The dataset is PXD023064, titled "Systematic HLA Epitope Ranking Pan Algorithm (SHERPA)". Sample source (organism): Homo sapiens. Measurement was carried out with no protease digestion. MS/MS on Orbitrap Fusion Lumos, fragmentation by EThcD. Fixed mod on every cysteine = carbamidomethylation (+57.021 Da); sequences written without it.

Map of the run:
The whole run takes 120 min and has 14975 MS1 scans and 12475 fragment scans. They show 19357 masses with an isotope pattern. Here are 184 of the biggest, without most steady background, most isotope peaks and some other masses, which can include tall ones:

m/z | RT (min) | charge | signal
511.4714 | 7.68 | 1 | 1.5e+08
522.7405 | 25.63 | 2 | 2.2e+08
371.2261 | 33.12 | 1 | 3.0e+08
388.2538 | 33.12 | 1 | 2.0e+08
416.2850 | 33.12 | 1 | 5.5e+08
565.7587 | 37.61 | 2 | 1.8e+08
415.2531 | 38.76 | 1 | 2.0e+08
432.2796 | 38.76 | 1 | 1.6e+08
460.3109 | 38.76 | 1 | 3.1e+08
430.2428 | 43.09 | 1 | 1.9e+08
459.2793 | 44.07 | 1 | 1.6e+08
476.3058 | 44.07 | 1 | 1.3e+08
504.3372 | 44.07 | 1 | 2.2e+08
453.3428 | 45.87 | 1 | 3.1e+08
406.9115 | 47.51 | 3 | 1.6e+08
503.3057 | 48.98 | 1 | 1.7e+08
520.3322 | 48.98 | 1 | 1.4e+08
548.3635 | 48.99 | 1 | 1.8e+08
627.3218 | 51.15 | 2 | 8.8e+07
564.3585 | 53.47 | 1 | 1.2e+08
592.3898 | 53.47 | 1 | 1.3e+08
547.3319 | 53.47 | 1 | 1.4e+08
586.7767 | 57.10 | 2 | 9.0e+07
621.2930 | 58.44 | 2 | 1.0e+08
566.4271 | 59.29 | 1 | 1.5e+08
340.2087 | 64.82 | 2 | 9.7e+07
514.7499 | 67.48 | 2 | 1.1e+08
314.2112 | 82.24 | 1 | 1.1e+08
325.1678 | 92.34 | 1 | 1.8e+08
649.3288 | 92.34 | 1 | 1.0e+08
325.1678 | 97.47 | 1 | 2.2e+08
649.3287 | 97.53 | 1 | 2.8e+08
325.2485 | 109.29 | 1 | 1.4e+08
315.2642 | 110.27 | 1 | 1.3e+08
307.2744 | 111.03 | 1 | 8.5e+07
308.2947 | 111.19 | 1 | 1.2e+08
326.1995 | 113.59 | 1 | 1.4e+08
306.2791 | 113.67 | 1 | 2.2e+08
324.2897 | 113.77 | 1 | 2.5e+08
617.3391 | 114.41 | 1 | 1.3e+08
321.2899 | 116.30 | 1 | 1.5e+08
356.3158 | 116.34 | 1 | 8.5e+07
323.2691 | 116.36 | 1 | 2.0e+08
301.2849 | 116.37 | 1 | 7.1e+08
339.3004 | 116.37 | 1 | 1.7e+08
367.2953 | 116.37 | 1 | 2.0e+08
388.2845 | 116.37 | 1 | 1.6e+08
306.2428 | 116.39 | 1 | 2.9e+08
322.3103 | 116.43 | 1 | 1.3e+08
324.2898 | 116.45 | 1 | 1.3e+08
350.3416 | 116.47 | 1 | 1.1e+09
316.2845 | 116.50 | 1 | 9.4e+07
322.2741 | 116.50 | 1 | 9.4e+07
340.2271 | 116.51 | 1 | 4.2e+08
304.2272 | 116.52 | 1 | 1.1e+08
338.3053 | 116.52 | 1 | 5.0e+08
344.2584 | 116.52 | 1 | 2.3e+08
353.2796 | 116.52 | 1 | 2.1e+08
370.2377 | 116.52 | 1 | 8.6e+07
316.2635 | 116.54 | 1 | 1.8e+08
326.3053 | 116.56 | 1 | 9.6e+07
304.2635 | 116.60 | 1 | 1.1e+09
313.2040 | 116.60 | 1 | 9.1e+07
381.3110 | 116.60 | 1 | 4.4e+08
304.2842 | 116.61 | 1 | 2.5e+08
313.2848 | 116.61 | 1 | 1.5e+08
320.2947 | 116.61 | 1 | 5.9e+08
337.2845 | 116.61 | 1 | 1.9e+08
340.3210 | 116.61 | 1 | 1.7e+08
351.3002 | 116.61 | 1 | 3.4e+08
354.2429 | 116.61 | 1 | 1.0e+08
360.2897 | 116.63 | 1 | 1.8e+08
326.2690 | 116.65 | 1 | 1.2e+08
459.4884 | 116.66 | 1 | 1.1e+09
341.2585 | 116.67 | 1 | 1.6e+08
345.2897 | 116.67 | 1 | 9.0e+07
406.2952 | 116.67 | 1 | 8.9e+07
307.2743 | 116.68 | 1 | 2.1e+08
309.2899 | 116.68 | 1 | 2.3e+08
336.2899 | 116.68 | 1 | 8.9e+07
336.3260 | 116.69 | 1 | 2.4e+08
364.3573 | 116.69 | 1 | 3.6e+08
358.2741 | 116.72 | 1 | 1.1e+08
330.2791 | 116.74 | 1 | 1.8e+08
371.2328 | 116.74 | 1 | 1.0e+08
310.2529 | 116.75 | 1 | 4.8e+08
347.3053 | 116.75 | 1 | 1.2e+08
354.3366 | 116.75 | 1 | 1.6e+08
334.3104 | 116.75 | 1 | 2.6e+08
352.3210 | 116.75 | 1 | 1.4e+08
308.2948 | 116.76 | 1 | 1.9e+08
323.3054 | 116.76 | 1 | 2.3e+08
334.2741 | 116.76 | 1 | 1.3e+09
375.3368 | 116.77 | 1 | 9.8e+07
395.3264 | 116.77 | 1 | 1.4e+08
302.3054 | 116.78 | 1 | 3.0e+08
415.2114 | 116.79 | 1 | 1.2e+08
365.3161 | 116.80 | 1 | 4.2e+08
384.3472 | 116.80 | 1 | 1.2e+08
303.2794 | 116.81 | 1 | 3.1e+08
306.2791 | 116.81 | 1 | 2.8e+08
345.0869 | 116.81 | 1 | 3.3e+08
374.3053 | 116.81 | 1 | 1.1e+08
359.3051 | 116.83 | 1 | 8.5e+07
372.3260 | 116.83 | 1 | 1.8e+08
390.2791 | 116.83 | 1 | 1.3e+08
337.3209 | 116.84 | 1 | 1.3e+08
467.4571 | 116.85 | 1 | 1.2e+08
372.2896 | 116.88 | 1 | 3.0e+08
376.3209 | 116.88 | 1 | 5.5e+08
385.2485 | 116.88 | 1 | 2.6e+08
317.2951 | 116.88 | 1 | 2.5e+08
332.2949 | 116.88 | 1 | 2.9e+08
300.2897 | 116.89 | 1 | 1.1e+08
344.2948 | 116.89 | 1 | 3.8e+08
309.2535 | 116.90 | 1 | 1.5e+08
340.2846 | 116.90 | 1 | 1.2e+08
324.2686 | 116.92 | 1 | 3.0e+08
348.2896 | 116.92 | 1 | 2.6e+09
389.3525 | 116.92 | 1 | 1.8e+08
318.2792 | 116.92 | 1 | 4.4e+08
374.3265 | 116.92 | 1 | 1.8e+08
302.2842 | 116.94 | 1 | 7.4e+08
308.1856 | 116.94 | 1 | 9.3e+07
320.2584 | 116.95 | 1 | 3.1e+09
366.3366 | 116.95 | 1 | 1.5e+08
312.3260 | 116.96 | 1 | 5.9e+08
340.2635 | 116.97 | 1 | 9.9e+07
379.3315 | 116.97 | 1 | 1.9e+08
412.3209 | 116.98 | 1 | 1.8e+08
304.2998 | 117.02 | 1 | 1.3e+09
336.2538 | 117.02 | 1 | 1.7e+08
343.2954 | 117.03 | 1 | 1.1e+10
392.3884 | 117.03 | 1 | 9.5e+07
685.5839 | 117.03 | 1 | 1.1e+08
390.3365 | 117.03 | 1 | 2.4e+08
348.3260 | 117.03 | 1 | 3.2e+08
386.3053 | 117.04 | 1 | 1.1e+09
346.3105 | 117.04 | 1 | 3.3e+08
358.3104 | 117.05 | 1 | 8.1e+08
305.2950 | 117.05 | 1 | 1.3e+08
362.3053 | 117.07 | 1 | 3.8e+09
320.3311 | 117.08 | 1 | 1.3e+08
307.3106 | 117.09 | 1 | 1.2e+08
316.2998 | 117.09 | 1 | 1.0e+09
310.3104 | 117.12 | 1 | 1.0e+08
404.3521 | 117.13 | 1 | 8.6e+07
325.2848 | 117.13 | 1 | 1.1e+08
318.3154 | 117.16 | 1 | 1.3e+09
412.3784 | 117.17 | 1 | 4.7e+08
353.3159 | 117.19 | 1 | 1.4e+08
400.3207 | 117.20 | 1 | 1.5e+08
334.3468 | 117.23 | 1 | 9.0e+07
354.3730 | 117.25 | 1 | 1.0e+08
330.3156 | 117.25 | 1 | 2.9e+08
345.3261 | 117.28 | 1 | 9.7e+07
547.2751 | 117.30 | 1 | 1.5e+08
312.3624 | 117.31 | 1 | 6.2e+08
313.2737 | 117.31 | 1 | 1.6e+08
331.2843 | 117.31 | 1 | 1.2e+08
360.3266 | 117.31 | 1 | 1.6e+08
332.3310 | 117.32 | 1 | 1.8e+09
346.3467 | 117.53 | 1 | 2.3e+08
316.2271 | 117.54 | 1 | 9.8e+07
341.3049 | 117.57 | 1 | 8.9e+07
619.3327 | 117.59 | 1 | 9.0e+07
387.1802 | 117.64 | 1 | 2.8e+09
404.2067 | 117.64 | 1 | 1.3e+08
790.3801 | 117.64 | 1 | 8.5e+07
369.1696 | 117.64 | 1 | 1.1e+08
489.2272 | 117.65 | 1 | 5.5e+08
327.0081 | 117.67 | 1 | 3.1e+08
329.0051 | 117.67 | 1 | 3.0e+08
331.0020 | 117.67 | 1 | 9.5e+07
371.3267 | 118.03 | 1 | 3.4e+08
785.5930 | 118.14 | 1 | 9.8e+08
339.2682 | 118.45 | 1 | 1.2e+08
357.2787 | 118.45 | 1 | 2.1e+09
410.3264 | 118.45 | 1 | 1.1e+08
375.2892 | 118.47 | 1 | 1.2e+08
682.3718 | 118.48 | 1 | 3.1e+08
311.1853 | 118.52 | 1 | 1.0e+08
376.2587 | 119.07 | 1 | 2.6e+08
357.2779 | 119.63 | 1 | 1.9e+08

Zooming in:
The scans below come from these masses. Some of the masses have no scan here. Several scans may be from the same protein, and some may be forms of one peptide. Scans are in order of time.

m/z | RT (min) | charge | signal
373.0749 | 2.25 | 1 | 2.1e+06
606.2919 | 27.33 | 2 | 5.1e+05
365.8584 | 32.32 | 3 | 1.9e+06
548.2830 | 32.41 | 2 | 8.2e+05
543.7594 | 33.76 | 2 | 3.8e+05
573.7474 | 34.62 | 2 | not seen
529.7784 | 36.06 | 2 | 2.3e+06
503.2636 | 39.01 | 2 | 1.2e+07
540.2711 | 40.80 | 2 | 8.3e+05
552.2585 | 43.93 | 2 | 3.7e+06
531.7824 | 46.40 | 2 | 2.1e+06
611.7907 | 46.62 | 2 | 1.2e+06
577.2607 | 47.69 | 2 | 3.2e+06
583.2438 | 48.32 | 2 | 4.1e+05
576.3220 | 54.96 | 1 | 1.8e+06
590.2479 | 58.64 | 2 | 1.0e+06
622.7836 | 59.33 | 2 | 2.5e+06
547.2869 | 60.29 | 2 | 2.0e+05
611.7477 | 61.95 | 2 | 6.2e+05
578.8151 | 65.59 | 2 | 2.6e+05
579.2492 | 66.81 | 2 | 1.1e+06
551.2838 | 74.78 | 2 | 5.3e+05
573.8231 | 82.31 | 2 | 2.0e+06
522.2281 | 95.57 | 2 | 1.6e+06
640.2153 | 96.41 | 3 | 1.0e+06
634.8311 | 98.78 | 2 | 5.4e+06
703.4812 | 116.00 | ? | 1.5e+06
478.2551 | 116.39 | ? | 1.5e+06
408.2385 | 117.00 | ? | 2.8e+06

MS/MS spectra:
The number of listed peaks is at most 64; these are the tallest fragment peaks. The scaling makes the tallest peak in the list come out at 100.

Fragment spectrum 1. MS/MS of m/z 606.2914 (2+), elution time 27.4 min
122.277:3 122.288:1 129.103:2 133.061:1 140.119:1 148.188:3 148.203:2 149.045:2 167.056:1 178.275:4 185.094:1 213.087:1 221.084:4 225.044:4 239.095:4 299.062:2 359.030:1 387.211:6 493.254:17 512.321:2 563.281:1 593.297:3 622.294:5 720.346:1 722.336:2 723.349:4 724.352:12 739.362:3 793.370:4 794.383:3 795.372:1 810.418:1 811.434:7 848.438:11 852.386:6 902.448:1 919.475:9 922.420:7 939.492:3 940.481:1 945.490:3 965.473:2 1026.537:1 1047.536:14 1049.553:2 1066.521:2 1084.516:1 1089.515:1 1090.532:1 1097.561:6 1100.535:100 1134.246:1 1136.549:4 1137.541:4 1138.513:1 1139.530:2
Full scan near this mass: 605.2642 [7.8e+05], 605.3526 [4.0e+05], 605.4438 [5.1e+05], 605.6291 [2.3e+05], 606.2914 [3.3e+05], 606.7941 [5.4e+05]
Labelled peaks: y6 at 739.362, z4 at 493.254, z5 +E at 622.294, z6 +T at 723.349, z7 +E at 852.386, z8 +L at 965.473, z9 +T at 1066.521, b8 at 902.448, c6 at 720.346, c7 +K at 848.438, c8 +A at 919.475, c9 +Q at 1047.536, y6-NH3 at 722.336, z6+H at 724.352, b2-H2O at 213.087
Best candidate: ETLETEKAQY
Confidence in the match: 99%
Source protein: Alpha-centractin (ACTR1A, P61163)

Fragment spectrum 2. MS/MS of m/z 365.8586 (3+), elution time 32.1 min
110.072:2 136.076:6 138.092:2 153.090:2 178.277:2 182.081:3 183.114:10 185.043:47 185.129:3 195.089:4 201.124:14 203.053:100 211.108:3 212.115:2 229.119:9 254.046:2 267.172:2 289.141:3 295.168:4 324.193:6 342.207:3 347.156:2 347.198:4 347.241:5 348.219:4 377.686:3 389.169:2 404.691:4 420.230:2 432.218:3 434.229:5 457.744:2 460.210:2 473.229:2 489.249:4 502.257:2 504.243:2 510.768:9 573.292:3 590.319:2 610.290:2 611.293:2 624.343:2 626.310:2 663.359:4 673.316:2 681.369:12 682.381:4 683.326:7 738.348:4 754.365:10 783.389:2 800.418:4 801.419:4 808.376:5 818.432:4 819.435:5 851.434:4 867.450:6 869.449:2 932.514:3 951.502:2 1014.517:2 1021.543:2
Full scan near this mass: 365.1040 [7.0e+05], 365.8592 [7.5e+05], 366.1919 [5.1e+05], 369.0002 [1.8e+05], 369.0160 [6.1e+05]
Labelled peaks: y1 +Y at 182.081, y2 +L at 295.168, y3 +H at 432.218, y4 +G at 489.249, y5 +H at 626.310, y6 +G at 683.326, y7 +A at 754.365, y7^2+ at 377.686, y8 +L at 867.450, y8^2+ at 434.229, z4 at 473.229, z5 +H at 610.290, z7 +AG at 738.348, z8 +L at 851.434, b2 +EV at 229.119, b3 +L at 342.207, b9^2+ at 457.744, c6 at 624.343, c7 +G at 681.369, c8 +H at 818.432, z5+H at 611.293, z9+H at 951.502, b2-H2O at 211.108, b3-H2O at 324.193, b8-H2O at 783.389, a2 at 201.124, internal-GHGH at 389.169, imm H at 110.072, imm Y at 136.076
Best candidate: EVLAGHGHLY
Confidence in the match: 99%
Source protein: Fatty acid synthase (FASN, P49327)

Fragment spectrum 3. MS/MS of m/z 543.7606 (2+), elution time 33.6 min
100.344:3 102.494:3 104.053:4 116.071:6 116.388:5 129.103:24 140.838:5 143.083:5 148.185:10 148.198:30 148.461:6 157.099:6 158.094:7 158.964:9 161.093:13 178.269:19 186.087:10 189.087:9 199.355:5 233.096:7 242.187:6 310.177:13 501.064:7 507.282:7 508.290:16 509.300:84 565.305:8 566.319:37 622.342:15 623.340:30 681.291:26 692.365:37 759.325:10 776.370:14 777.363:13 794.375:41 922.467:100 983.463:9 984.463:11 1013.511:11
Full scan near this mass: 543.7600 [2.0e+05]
Labelled peaks: y2 +KY at 310.177, z4 at 508.290, z5 +G at 565.305, z9 at 983.463, b2 +ST at 189.087, c7 at 681.291, c8 +L at 794.375, c9 +K at 922.467, y4-NH3 at 507.282, z4+H at 509.300, z5+H at 566.319, z6+H at 623.340, b8-H2O at 759.325, a2 at 161.093, imm M at 104.053
Best candidate: STMEGGTLKY
Confidence in the match: 99%
Source protein: 1-phosphatidylinositol 4,5-bisphosphate phosphodiesterase gamma-2 (PLCG2, P16885)

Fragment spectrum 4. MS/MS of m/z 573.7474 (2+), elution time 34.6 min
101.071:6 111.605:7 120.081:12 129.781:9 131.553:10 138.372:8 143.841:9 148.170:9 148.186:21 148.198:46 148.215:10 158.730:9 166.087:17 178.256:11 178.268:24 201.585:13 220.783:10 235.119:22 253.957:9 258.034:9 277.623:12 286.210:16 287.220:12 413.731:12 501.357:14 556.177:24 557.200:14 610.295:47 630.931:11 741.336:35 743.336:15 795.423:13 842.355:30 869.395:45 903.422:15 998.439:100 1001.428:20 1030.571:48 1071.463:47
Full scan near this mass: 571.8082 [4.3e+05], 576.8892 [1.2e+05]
Labelled peaks: y1 +F at 166.087, z8 at 1001.428, c5 at 610.295, c6 +M at 741.336, c7 +Q at 869.395, c8 +E at 998.439, imm Q at 101.071, imm F at 120.081
Best candidate: ETQPHMQEF
Confidence in the match: 99%
Source protein: Prolyl 3-hydroxylase 1 (P3H1, Q32P28)

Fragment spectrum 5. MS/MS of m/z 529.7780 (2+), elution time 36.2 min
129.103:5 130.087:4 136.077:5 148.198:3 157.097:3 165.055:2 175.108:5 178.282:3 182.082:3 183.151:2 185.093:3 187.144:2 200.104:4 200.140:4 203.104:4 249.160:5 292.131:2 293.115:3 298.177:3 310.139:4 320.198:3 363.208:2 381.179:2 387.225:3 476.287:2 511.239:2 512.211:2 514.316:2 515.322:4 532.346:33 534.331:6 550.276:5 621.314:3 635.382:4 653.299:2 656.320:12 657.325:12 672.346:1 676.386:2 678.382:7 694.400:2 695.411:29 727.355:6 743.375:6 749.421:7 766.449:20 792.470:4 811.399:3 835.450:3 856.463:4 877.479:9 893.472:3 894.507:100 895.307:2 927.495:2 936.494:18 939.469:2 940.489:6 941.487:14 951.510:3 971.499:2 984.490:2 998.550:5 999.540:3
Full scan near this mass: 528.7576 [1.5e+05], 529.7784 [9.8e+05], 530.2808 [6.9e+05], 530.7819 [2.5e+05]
Labelled peaks: y1 +Y at 182.082, y2 +Q at 310.139, y3 +A at 381.179, y6 +AKY at 743.375, y7 +I at 856.463, z5 at 656.320, z6 +A at 727.355, z8 +TI at 941.487, b2 +TT at 203.104, b4 +IA at 387.225, b5 +K at 515.322, b6 +Y at 678.382, b7 +A at 749.421, b8 +Q at 877.479, c5 at 532.346, c6 +Y at 695.411, c7 +A at 766.449, c8 +Q at 894.507, y2-H2O at 292.131, y2-NH3 at 293.115, y8-NH3 at 940.489, z5+H at 657.325, b2-H2O at 185.093, b3-H2O at 298.177, b5-H2O^2+ at 249.160, c6-H at 694.400, a2 at 175.108, internal-AQ at 200.104, internal-AK at 200.140, internal-IAKY at 476.287, imm Y at 136.077
Best candidate: TTIAKYAQY
Confidence in the match: 99%
Source protein: Lysine-specific demethylase 6A (KDM6A, O15550) (or a close relative)

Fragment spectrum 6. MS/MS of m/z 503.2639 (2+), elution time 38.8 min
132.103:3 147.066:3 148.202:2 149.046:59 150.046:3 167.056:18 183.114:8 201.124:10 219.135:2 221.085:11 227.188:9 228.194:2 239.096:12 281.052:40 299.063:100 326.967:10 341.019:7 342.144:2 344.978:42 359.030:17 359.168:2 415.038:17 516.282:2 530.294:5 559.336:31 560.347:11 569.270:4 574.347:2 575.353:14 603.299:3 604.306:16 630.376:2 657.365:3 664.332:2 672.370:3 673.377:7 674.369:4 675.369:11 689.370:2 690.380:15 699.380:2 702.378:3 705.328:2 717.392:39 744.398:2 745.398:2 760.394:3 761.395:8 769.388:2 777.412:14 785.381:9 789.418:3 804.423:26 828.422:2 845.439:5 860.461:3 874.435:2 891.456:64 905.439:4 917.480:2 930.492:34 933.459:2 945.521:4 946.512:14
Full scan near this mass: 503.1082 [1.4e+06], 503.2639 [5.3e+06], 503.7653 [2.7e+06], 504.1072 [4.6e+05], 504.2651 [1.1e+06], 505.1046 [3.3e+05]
Labelled peaks: y1 +L at 132.103, y2 +S at 219.135, y5 +RIS at 575.353, y6 +D at 690.380, y7 +S at 777.412, z5 at 559.336, z6 +D at 674.369, z7 +S at 761.395, z8 +V at 860.461, b8 at 874.435, c5 at 604.306, c6 +I at 717.392, c7 +S at 804.423, c8 +S at 891.456, y6-H2O at 672.370, y7-NH3 at 760.394, z5+H at 560.347, z6+H at 675.369, b5-H2O at 569.270, b7-H2O at 769.388, c5-H at 603.299, a2 at 201.124, internal-SDR at 359.168
Best candidate: EVSDRISSL
Confidence in the match: 99%
Source protein: Breakpoint cluster region protein (BCR, P11274)

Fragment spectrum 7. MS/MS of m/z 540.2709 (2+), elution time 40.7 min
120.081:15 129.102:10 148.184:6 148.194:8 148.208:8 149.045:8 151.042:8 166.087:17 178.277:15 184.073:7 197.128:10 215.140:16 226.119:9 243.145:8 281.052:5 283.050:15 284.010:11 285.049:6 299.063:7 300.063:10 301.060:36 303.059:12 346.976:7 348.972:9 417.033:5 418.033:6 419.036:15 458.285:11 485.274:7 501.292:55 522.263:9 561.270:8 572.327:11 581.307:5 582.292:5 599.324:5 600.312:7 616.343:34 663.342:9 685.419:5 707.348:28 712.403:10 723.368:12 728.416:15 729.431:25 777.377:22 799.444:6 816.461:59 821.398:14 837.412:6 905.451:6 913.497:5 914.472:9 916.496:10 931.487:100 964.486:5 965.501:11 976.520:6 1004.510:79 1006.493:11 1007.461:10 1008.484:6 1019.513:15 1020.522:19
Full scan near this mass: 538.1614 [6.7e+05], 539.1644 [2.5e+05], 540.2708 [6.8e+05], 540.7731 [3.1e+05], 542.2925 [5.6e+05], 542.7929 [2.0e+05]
Labelled peaks: y1 +F at 166.087, y6 at 723.368, y7 +N at 837.412, z6 at 707.348, z7 +N at 821.398, b4 at 485.274, b4^2+ at 243.145, b5 +N at 599.324, b6 +I at 712.403, b7 +S at 799.444, b8 +D at 914.472, c5 at 616.343, c6 +I at 729.431, c7 +S at 816.461, c8 +D at 931.487, b5-H2O at 581.307, b5-NH3 at 582.292, c4-H at 501.292, a2 at 215.140, imm F at 120.081
Best candidate: EINKNISDF
Confidence in the match: 99%
Source protein: Histone-lysine N-methyltransferase EHMT1 (EHMT1, Q9H9B1)

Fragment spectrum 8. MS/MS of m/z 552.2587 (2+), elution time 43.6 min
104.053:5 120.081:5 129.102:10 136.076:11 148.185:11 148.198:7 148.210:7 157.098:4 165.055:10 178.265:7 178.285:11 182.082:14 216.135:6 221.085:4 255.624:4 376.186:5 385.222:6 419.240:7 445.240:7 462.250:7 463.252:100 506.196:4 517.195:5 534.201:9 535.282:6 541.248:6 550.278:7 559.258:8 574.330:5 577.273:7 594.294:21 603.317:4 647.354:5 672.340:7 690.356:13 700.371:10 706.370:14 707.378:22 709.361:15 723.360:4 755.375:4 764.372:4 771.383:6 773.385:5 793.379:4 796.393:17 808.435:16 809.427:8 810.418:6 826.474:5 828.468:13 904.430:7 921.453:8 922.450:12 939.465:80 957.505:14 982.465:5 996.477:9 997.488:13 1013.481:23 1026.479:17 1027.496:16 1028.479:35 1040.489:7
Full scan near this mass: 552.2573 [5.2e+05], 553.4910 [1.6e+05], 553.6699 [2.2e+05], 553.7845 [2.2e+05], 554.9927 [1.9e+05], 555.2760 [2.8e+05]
Labelled peaks: y1 +Y at 182.082, b5 at 577.273, b6 +I at 690.356, b8 +TM at 922.450, c4 at 463.252, c5 +M at 594.294, c6 +I at 707.378, c7 +T at 808.435, c8 +M at 939.465, z6+H at 771.383, b5-H2O at 559.258, b6-H2O at 672.340, b7-H2O at 773.385, b8-H2O at 904.430, c6-H at 706.370, internal-SK at 216.135, imm M at 104.053, imm Y at 136.076
Best candidate: ETSKMITMY
Confidence in the match: 99%
Source protein: Exportin-7 (XPO7, Q9UIA9)

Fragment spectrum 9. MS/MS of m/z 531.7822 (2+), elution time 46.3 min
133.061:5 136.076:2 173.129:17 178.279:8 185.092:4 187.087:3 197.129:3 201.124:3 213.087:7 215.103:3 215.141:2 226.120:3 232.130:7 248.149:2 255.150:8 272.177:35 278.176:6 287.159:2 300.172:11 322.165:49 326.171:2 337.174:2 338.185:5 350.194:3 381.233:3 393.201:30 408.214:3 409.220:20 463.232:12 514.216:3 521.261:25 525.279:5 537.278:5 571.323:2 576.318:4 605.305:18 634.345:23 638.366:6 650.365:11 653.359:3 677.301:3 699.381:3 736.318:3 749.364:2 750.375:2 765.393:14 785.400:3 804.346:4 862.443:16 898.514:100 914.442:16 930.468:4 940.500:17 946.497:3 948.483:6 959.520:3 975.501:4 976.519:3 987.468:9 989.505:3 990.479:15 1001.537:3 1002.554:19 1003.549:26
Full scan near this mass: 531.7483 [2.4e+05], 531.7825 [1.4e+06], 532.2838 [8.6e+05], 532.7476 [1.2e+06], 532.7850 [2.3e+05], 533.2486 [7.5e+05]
Labelled peaks: nothing assigned
Best candidate: no confident match

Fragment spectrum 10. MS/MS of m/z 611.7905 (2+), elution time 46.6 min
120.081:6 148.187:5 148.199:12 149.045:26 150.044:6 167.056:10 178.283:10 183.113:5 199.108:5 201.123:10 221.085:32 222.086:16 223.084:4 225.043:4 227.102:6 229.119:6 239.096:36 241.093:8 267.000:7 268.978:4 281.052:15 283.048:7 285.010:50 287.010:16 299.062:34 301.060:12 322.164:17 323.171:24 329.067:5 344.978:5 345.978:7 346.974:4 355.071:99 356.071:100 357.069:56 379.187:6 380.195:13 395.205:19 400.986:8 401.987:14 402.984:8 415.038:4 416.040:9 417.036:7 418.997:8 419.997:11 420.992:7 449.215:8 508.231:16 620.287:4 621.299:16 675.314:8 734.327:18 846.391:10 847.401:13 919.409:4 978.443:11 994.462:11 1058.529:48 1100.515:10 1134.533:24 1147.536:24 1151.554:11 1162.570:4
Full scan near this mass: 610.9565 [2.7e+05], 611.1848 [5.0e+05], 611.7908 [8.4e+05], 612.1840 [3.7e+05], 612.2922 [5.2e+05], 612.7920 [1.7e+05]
Labelled peaks: y3 +GRY at 395.205, y5 +PE at 621.299, y7 +PE at 847.401, y8 +F at 994.462, z2 +RY at 322.164, z3 +G at 379.187, z4 +E at 508.231, z6 +EP at 734.327, z8 +FP at 978.443, b2 +EV at 229.119, c9 at 1058.529, z2+H at 323.171, z3+H at 380.195, a2 at 201.123, imm F at 120.081
Best candidate: EVFPEPEGRY
Confidence in the match: 99%
Source protein: Protein inturned (INTU, Q9ULD6)

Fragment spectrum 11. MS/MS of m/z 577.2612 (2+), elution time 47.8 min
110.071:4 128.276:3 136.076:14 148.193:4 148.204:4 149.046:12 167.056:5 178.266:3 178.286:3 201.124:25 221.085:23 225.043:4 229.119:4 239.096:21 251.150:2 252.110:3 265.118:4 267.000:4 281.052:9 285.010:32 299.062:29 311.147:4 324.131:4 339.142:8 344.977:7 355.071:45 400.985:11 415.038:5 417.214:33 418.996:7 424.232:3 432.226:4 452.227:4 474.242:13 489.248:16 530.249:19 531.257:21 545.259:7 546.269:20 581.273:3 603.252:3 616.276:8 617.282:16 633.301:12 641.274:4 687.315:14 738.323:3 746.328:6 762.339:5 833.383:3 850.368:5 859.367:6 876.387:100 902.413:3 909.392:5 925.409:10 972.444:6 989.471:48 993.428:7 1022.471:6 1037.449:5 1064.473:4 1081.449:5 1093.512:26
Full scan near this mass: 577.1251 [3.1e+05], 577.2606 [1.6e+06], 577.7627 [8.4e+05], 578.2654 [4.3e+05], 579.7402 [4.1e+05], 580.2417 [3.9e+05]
Labelled peaks: y3 +HLY at 432.226, y4 +G at 489.248, y5 +G at 546.269, y6 +S at 633.301, y7 +E at 762.339, y8 +Y at 925.409, z5 at 530.249, z6 +S at 617.282, z7 +E at 746.328, z8 +Y at 909.392, z9 +I at 1022.471, b2 +DI at 229.119, b8 at 859.367, b9 +L at 972.444, c8 at 876.387, c9 +L at 989.471, z3+H at 417.214, z5+H at 531.257, c7-H at 738.323, a2 at 201.124, internal-HL at 251.150, internal-GGH at 252.110, internal-SGGH at 339.142, imm H at 110.071, imm Y at 136.076
Best candidate: DIYESGGHLY
Confidence in the match: 99%
Source protein: Calcium/calmodulin-dependent protein kinase type 1 (CAMK1, Q14012)

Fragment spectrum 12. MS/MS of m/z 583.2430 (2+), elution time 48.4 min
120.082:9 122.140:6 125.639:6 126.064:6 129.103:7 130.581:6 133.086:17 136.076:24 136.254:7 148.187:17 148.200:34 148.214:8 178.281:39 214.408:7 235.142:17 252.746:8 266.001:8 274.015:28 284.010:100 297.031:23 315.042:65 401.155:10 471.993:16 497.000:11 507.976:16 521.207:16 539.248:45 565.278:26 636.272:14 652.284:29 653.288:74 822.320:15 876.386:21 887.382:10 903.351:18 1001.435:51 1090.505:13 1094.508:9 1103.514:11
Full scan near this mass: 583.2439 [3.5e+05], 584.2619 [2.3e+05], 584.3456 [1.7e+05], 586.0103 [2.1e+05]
Labelled peaks: y8 at 903.351, b6 at 636.272, c5 at 539.248, c6 +N at 653.288, c8 +FS at 887.382, c9 +N at 1001.435, c6-H at 652.284, a2 at 235.142, imm F at 120.082, imm Y at 136.076
Best candidate: YVSDGNFSNY
Confidence in the match: 98%
Source protein: Terminal nucleotidyltransferase 5C (TENT5C, Q5VWP2)

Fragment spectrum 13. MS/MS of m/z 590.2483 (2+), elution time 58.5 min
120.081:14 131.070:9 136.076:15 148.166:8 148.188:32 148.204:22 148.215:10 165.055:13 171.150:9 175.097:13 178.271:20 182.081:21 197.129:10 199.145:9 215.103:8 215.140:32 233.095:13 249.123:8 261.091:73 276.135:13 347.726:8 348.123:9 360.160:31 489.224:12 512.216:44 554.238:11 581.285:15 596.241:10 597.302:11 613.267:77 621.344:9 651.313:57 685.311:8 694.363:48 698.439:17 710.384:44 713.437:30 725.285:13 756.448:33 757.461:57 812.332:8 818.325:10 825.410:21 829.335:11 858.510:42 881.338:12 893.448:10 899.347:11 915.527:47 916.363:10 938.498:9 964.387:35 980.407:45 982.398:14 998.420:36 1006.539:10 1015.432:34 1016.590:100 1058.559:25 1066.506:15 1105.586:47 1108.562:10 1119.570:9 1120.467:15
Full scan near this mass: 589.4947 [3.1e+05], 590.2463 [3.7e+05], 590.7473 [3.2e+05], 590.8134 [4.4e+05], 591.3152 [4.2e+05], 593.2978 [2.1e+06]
Labelled peaks: y1 +Y at 182.081, y6 at 685.311, b2 +FT at 249.123, b5 +MDT at 596.241, b6 +E at 725.285, b8 +SS at 899.347, b9 +V at 998.420, c4 at 512.216, c5 +T at 613.267, c7 +ES at 829.335, c8 +S at 916.363, c9 +V at 1015.432, b8-H2O at 881.338, b9-H2O at 980.407, internal-TMD at 348.123, imm F at 120.081, imm Y at 136.076
Best candidate: FTMDTESSVY
Confidence in the match: 99%
Source protein: SWI/SNF-related matrix-associated actin-dependent regulator of chromatin subfamily A member 5 (SMARCA5, O60264)

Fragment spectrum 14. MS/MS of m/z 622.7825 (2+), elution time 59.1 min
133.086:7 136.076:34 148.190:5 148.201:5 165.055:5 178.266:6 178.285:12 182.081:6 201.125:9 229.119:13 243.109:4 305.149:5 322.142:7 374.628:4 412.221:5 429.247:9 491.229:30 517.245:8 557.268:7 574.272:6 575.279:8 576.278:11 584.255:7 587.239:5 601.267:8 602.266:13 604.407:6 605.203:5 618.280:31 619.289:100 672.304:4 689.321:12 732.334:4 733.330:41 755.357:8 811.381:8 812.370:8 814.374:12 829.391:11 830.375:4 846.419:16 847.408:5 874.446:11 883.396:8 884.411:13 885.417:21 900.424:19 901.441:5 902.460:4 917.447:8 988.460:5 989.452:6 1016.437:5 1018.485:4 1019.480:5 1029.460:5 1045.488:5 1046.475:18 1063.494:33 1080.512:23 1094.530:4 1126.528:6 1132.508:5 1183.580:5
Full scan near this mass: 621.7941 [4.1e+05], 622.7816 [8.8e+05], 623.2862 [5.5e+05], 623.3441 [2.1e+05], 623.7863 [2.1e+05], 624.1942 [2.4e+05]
Labelled peaks: y1 +Y at 182.081, y7 at 885.417, y8 +M at 1016.437, z6 at 755.357, b2 +EV at 229.119, b5 +MNQ at 602.266, b7 +NL at 829.391, b8 +A at 900.424, b9 +Y at 1063.494, c4 at 491.229, c5 +Q at 619.289, c6 +N at 733.330, c7 +L at 846.419, c8 +A at 917.447, c9 +Y at 1080.512, b5-H2O at 584.255, b7-H2O at 811.381, b7-NH3 at 812.370, b8-NH3 at 883.396, b9-H2O at 1045.488, b9-NH3 at 1046.475, c5-H at 618.280, a2 at 201.125, internal-NQ at 243.109, imm Y at 136.076
Best candidate: EVMNQNLAYY
Confidence in the match: 99%
Source protein: Prolyl 3-hydroxylase 1 (P3H1, Q32P28)

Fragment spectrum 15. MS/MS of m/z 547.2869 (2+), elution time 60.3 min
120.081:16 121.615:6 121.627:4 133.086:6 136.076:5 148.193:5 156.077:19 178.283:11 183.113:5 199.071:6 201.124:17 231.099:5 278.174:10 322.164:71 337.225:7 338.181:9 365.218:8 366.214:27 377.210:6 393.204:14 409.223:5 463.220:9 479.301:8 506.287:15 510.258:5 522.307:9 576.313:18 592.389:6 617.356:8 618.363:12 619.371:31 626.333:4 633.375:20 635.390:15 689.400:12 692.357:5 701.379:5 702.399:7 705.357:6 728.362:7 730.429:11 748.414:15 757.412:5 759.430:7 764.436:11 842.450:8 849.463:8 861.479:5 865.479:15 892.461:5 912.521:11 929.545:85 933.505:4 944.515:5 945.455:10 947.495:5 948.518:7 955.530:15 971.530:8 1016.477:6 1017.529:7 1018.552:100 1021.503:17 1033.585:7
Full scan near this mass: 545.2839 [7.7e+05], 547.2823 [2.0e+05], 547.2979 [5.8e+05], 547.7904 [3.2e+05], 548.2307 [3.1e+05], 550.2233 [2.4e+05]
Labelled peaks: y1 +H at 156.077, y3 +PL at 366.214, y4 +I at 479.301, y6 +GP at 633.375, y7 +P at 730.429, z6 at 617.356, z8 +FP at 861.479, z9 +S at 948.518, b7 at 728.362, c8 at 842.450, c9 +L at 955.530, z6+H at 618.363, b2-H2O at 199.071, imm F at 120.081
Best candidate: ESFPGPIPLH
Confidence in the match: 99%
Source protein: Zinc finger E-box-binding homeobox 2 (ZEB2, O60315)
Apparently also in the isolation window: EVTELLARY (2+), giving y3 at 409.223, y4 at 522.307, y5 at 635.390, y6 at 764.436, y7 at 865.479, b8 at 912.521

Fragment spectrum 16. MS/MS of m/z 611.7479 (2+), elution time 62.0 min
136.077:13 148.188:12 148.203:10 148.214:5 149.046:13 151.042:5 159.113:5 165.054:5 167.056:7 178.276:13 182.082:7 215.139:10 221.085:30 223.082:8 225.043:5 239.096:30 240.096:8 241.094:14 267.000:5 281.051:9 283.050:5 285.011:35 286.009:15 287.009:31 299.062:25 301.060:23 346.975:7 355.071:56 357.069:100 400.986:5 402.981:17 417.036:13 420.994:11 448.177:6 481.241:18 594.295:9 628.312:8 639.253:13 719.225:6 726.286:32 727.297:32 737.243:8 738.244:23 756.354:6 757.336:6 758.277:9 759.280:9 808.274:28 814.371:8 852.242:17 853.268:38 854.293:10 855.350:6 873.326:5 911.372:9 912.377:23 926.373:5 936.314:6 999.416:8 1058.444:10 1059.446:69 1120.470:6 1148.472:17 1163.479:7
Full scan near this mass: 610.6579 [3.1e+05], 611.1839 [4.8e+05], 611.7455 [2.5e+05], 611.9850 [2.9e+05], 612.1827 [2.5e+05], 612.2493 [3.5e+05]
Labelled peaks: y1 +Y at 182.082, y6 at 759.280, y7 +N at 873.326, b8 at 926.373, c4 at 481.241, c5 +F at 628.312, c7 +EG at 814.371, c9 +ED at 1058.444, a2 at 159.113, imm Y at 136.077
Best candidate: SVYNFEGEDY
Confidence in the match: 90%
Source protein: SWI/SNF-related matrix-associated actin-dependent regulator of chromatin subfamily A member 5 (SMARCA5, O60264)

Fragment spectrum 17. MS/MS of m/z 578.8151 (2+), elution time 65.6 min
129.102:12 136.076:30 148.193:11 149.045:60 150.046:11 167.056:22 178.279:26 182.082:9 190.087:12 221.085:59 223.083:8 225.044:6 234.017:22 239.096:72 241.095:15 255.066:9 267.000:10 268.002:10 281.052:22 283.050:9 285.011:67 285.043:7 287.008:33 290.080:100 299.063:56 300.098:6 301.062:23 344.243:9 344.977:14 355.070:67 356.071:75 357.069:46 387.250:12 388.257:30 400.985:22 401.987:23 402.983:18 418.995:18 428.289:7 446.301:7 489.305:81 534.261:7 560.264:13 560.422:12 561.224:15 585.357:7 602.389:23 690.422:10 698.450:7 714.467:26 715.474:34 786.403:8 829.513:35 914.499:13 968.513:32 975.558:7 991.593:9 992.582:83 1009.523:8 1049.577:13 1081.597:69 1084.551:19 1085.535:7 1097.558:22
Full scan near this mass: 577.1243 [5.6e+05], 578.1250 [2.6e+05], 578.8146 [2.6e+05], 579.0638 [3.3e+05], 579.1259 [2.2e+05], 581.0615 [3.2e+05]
Labelled peaks: y1 +Y at 182.082, y6 at 786.403, y7 +K at 914.499, b5 at 585.357, b6 +I at 698.450, b8 +NY at 975.558, c3 +ELK at 388.257, c4 +T at 489.305, c5 +L at 602.389, c6 +I at 715.474, c7 +N at 829.513, c8 +Y at 992.582, c3-H at 387.250, c6-H at 714.467, imm Y at 136.076
Best candidate: ELKTLINYY
Confidence in the match: 99%
Source protein: Tetratricopeptide repeat protein 21B (TTC21B, Q7Z4L5)

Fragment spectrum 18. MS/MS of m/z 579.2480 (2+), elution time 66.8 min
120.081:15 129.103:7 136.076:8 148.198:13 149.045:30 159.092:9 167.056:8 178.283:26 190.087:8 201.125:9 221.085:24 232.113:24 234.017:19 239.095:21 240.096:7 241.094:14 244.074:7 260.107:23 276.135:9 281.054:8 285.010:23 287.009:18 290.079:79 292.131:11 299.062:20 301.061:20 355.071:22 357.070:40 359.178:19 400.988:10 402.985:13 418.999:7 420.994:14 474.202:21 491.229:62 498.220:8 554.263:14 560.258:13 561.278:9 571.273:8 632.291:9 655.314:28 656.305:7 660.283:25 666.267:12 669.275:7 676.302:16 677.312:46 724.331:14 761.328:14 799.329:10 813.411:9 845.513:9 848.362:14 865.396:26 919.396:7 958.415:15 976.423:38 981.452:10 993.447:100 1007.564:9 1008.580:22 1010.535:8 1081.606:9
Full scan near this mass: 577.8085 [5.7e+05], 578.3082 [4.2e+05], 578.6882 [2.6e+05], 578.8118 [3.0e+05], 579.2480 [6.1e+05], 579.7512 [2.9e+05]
Labelled peaks: y4 at 498.220, y6 +DW at 799.329, z8 at 981.452, b2 +CV at 260.107, b3 +V at 359.178, b4 +D at 474.202, b5 +W at 660.283, b6 +T at 761.328, b7 +S at 848.362, b8 +Q at 976.423, c4 at 491.229, c5 +W at 677.312, c7 +TS at 865.396, c8 +Q at 993.447, y2-H2O at 292.131, b8-H2O at 958.415, c5-H at 676.302, a2 at 232.113, a5 at 632.291, imm Y at 136.076, imm W at 159.092
Best candidate: CVVDWTSQY
Confidence in the match: 99%
Source protein: Palmitoyltransferase ZDHHC13 (ZDHHC13, Q8IUH4)

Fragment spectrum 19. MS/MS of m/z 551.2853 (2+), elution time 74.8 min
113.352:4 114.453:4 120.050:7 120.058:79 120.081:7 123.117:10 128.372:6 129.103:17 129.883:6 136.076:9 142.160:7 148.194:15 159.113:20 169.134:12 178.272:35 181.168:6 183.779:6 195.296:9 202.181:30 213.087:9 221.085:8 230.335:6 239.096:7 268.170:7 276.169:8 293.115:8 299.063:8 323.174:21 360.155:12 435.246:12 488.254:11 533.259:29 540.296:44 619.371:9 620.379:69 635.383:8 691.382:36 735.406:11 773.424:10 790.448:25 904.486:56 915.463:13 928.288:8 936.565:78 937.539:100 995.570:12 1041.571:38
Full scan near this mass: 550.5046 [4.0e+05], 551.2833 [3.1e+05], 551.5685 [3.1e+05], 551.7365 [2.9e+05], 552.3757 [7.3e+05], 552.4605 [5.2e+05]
Labelled peaks: y7 at 915.463, z4 at 540.296, b7 at 773.424, c6 at 691.382, c7 +V at 790.448, a2 at 159.113, imm F at 120.081, imm Y at 136.076
Best candidate: SVPDFKVFY
Confidence in the match: 35%
Source protein: Adenylate cyclase type 7 (ADCY7, P51828), if the peptide is right

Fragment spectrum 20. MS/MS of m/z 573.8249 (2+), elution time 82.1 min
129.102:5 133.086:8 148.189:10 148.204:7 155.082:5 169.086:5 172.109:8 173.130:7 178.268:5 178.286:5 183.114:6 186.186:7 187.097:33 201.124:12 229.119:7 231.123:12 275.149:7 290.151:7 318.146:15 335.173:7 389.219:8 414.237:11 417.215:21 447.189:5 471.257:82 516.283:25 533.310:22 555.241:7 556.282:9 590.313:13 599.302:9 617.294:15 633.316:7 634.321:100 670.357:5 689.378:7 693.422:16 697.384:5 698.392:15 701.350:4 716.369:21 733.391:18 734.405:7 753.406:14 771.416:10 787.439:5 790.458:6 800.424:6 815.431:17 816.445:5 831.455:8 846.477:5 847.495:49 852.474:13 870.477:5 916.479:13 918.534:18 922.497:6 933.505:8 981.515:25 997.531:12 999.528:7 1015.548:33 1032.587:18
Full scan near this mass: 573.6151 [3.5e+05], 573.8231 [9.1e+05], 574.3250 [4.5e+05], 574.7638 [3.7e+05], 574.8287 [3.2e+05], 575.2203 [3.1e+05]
Labelled peaks: y6 at 693.422, y8 +PG at 847.495, y9 +A at 918.534, b2 +EV at 229.119, b6 at 617.294, b7 +V at 716.369, b8 +V at 815.431, b9 +T at 916.479, b10 +V at 1015.548, c4 at 414.237, c5 +G at 471.257, c6 +Y at 634.321, c7 +V at 733.391, c9 +VT at 933.505, b10-H2O at 997.531, c6-H at 633.316, c8-H at 831.455, a2 at 201.124, a8 at 787.439, internal-PG at 155.082, internal-PGY at 318.146, internal-PGYV at 417.215, internal-PGYVV at 516.283
Best candidate: EVAPGYVVTVL
Confidence in the match: 99%
Source protein: Aminoacylase-1 (ACY1, Q03154)

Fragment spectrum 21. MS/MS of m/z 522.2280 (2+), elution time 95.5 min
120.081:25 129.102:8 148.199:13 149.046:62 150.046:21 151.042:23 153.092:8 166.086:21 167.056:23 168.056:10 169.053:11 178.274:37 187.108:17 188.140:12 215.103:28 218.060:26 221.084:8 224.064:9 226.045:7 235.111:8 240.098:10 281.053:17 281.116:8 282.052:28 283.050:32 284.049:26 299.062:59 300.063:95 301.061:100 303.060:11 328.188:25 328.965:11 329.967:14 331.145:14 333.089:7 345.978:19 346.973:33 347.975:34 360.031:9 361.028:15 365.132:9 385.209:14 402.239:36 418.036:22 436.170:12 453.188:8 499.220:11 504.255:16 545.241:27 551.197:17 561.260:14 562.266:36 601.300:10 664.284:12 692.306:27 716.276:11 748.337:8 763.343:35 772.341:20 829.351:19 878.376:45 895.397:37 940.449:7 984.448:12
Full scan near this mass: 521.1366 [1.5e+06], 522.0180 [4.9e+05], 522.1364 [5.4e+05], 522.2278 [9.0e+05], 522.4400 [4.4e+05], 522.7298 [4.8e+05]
Labelled peaks: y1 +F at 166.086, y2 +D at 281.116, y4 +FA at 499.220, y6 +GC at 716.276, y7 +I at 829.351, b2 +DV at 215.103, b3 +I at 328.188, b4 +G at 385.209, b5 +C at 545.241, b6 +F at 692.306, b7 +A at 763.343, b8 +D at 878.376, c4 at 402.239, c5 +C at 562.266, c8 +FAD at 895.397, c5-H at 561.260, a2 at 187.108, internal-IGC at 331.145, imm F at 120.081
Best candidate: DVIGCFADF
Confidence in the match: 99%
Source protein: Heterogeneous nuclear ribonucleoprotein U-like protein 1 (HNRNPUL1, Q9BUJ2)

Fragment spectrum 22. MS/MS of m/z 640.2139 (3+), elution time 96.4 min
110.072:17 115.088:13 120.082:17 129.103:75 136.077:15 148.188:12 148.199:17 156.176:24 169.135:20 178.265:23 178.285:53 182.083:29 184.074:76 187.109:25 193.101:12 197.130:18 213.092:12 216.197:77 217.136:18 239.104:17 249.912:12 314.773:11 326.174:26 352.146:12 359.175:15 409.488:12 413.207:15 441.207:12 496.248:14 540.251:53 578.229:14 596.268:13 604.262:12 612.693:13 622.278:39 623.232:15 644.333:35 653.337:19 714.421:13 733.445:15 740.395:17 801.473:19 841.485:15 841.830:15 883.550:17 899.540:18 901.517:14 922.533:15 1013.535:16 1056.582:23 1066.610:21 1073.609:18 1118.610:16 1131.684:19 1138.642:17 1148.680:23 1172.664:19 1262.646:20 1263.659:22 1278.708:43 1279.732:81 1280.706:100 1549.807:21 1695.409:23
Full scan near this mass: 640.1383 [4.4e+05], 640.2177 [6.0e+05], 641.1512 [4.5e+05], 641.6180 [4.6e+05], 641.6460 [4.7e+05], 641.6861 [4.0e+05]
Labelled peaks: nothing assigned
Best candidate: unassigned

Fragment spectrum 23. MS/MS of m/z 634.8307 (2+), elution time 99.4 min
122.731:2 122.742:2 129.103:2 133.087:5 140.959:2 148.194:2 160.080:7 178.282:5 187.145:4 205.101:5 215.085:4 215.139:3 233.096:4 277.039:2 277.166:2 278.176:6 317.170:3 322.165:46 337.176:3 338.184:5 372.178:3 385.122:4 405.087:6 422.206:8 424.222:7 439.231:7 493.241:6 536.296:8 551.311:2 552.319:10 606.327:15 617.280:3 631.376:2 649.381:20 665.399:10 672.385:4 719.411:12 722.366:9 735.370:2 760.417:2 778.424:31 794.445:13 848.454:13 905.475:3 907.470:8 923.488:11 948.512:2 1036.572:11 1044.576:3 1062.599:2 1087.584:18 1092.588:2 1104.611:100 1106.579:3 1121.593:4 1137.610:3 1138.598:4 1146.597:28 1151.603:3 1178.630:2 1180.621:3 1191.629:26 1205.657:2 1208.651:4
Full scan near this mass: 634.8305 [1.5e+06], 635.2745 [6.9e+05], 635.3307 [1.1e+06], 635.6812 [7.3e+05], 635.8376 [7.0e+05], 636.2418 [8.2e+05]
Labelled peaks: y2 +RY at 338.184, y3 +T at 439.231, y4 +L at 552.319, y5 +L at 665.399, y6 +E at 794.445, y7 +E at 923.488, y8 +I at 1036.572, y9 +T at 1137.610, z2 +RY at 322.165, z4 +LT at 536.296, z5 +L at 649.381, z6 +E at 778.424, z7 +E at 907.470, z9 +TI at 1121.593, b2 +MT at 233.096, b9 at 1087.584, c8 at 948.512, c9 +R at 1104.611, y3-NH3 at 422.206, y7-H2O at 905.475, z3+H at 424.222, b2-H2O at 215.085, a2 at 205.101, internal-TI-CO at 187.145, internal-TI at 215.139, internal-IEE at 372.178
Best candidate: MTIEELLTRY
Confidence in the match: 99%
Source protein: Protein phosphatase 1G (PPM1G, O15355)

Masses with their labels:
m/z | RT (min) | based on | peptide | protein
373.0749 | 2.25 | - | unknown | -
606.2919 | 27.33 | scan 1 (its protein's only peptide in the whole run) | ETLETEKAQY | ACTR1A (rests on one peptide)
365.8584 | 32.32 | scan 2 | EVLAGHGHLY | FASN
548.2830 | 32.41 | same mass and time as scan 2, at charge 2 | EVLAGHGHLY | FASN
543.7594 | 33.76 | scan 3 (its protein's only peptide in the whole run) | STMEGGTLKY | PLCG2 (rests on one peptide)
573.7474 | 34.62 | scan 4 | ETQPHMQEF | P3H1
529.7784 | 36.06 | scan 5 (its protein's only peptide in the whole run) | TTIAKYAQY | KDM6A (or a close relative) (rests on one peptide)
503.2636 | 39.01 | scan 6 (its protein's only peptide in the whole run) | EVSDRISSL | BCR (rests on one peptide)
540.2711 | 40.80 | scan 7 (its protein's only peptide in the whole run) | EINKNISDF | EHMT1 (rests on one peptide)
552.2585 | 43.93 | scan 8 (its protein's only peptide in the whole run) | ETSKMITMY | XPO7 (rests on one peptide)
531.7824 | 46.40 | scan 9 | unknown | -
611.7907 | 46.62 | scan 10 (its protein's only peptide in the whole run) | EVFPEPEGRY | INTU (rests on one peptide)
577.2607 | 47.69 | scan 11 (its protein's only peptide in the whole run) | DIYESGGHLY | CAMK1 (rests on one peptide)
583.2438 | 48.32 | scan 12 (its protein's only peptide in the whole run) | YVSDGNFSNY | TENT5C (rests on one peptide)
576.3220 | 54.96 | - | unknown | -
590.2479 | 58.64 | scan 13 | FTMDTESSVY | SMARCA5
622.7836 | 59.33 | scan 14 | EVMNQNLAYY | P3H1
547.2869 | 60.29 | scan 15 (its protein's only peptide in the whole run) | ESFPGPIPLH | ZEB2 (rests on one peptide)
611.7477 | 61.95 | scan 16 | SVYNFEGEDY | SMARCA5
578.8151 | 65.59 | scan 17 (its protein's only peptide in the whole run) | ELKTLINYY | TTC21B (rests on one peptide)
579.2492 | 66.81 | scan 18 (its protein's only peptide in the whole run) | CVVDWTSQY | ZDHHC13 (rests on one peptide)
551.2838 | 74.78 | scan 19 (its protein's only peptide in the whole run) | SVPDFKVFY (only a guess) | ADCY7, if the peptide is right (rests on one peptide)
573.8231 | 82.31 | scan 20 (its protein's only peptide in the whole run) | EVAPGYVVTVL | ACY1 (rests on one peptide)
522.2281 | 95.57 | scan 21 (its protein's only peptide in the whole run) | DVIGCFADF | HNRNPUL1 (rests on one peptide)
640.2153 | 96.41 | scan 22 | unknown | -
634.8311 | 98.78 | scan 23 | MTIEELLTRY | PPM1G
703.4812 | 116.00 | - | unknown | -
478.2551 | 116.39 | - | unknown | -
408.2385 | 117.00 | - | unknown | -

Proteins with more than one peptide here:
- Scans 4 and 14: 2 peptides of Prolyl 3-hydroxylase 1 (P3H1, Q32P28). These scans cover residues 201-209 and 335-344 of its 736 residues.
- Scans 13 and 16: 2 peptides of SWI/SNF-related matrix-associated actin-dependent regulator of chromatin subfamily A member 5 (SMARCA5, O60264). These scans cover residues 703-719 of its 1052 residues.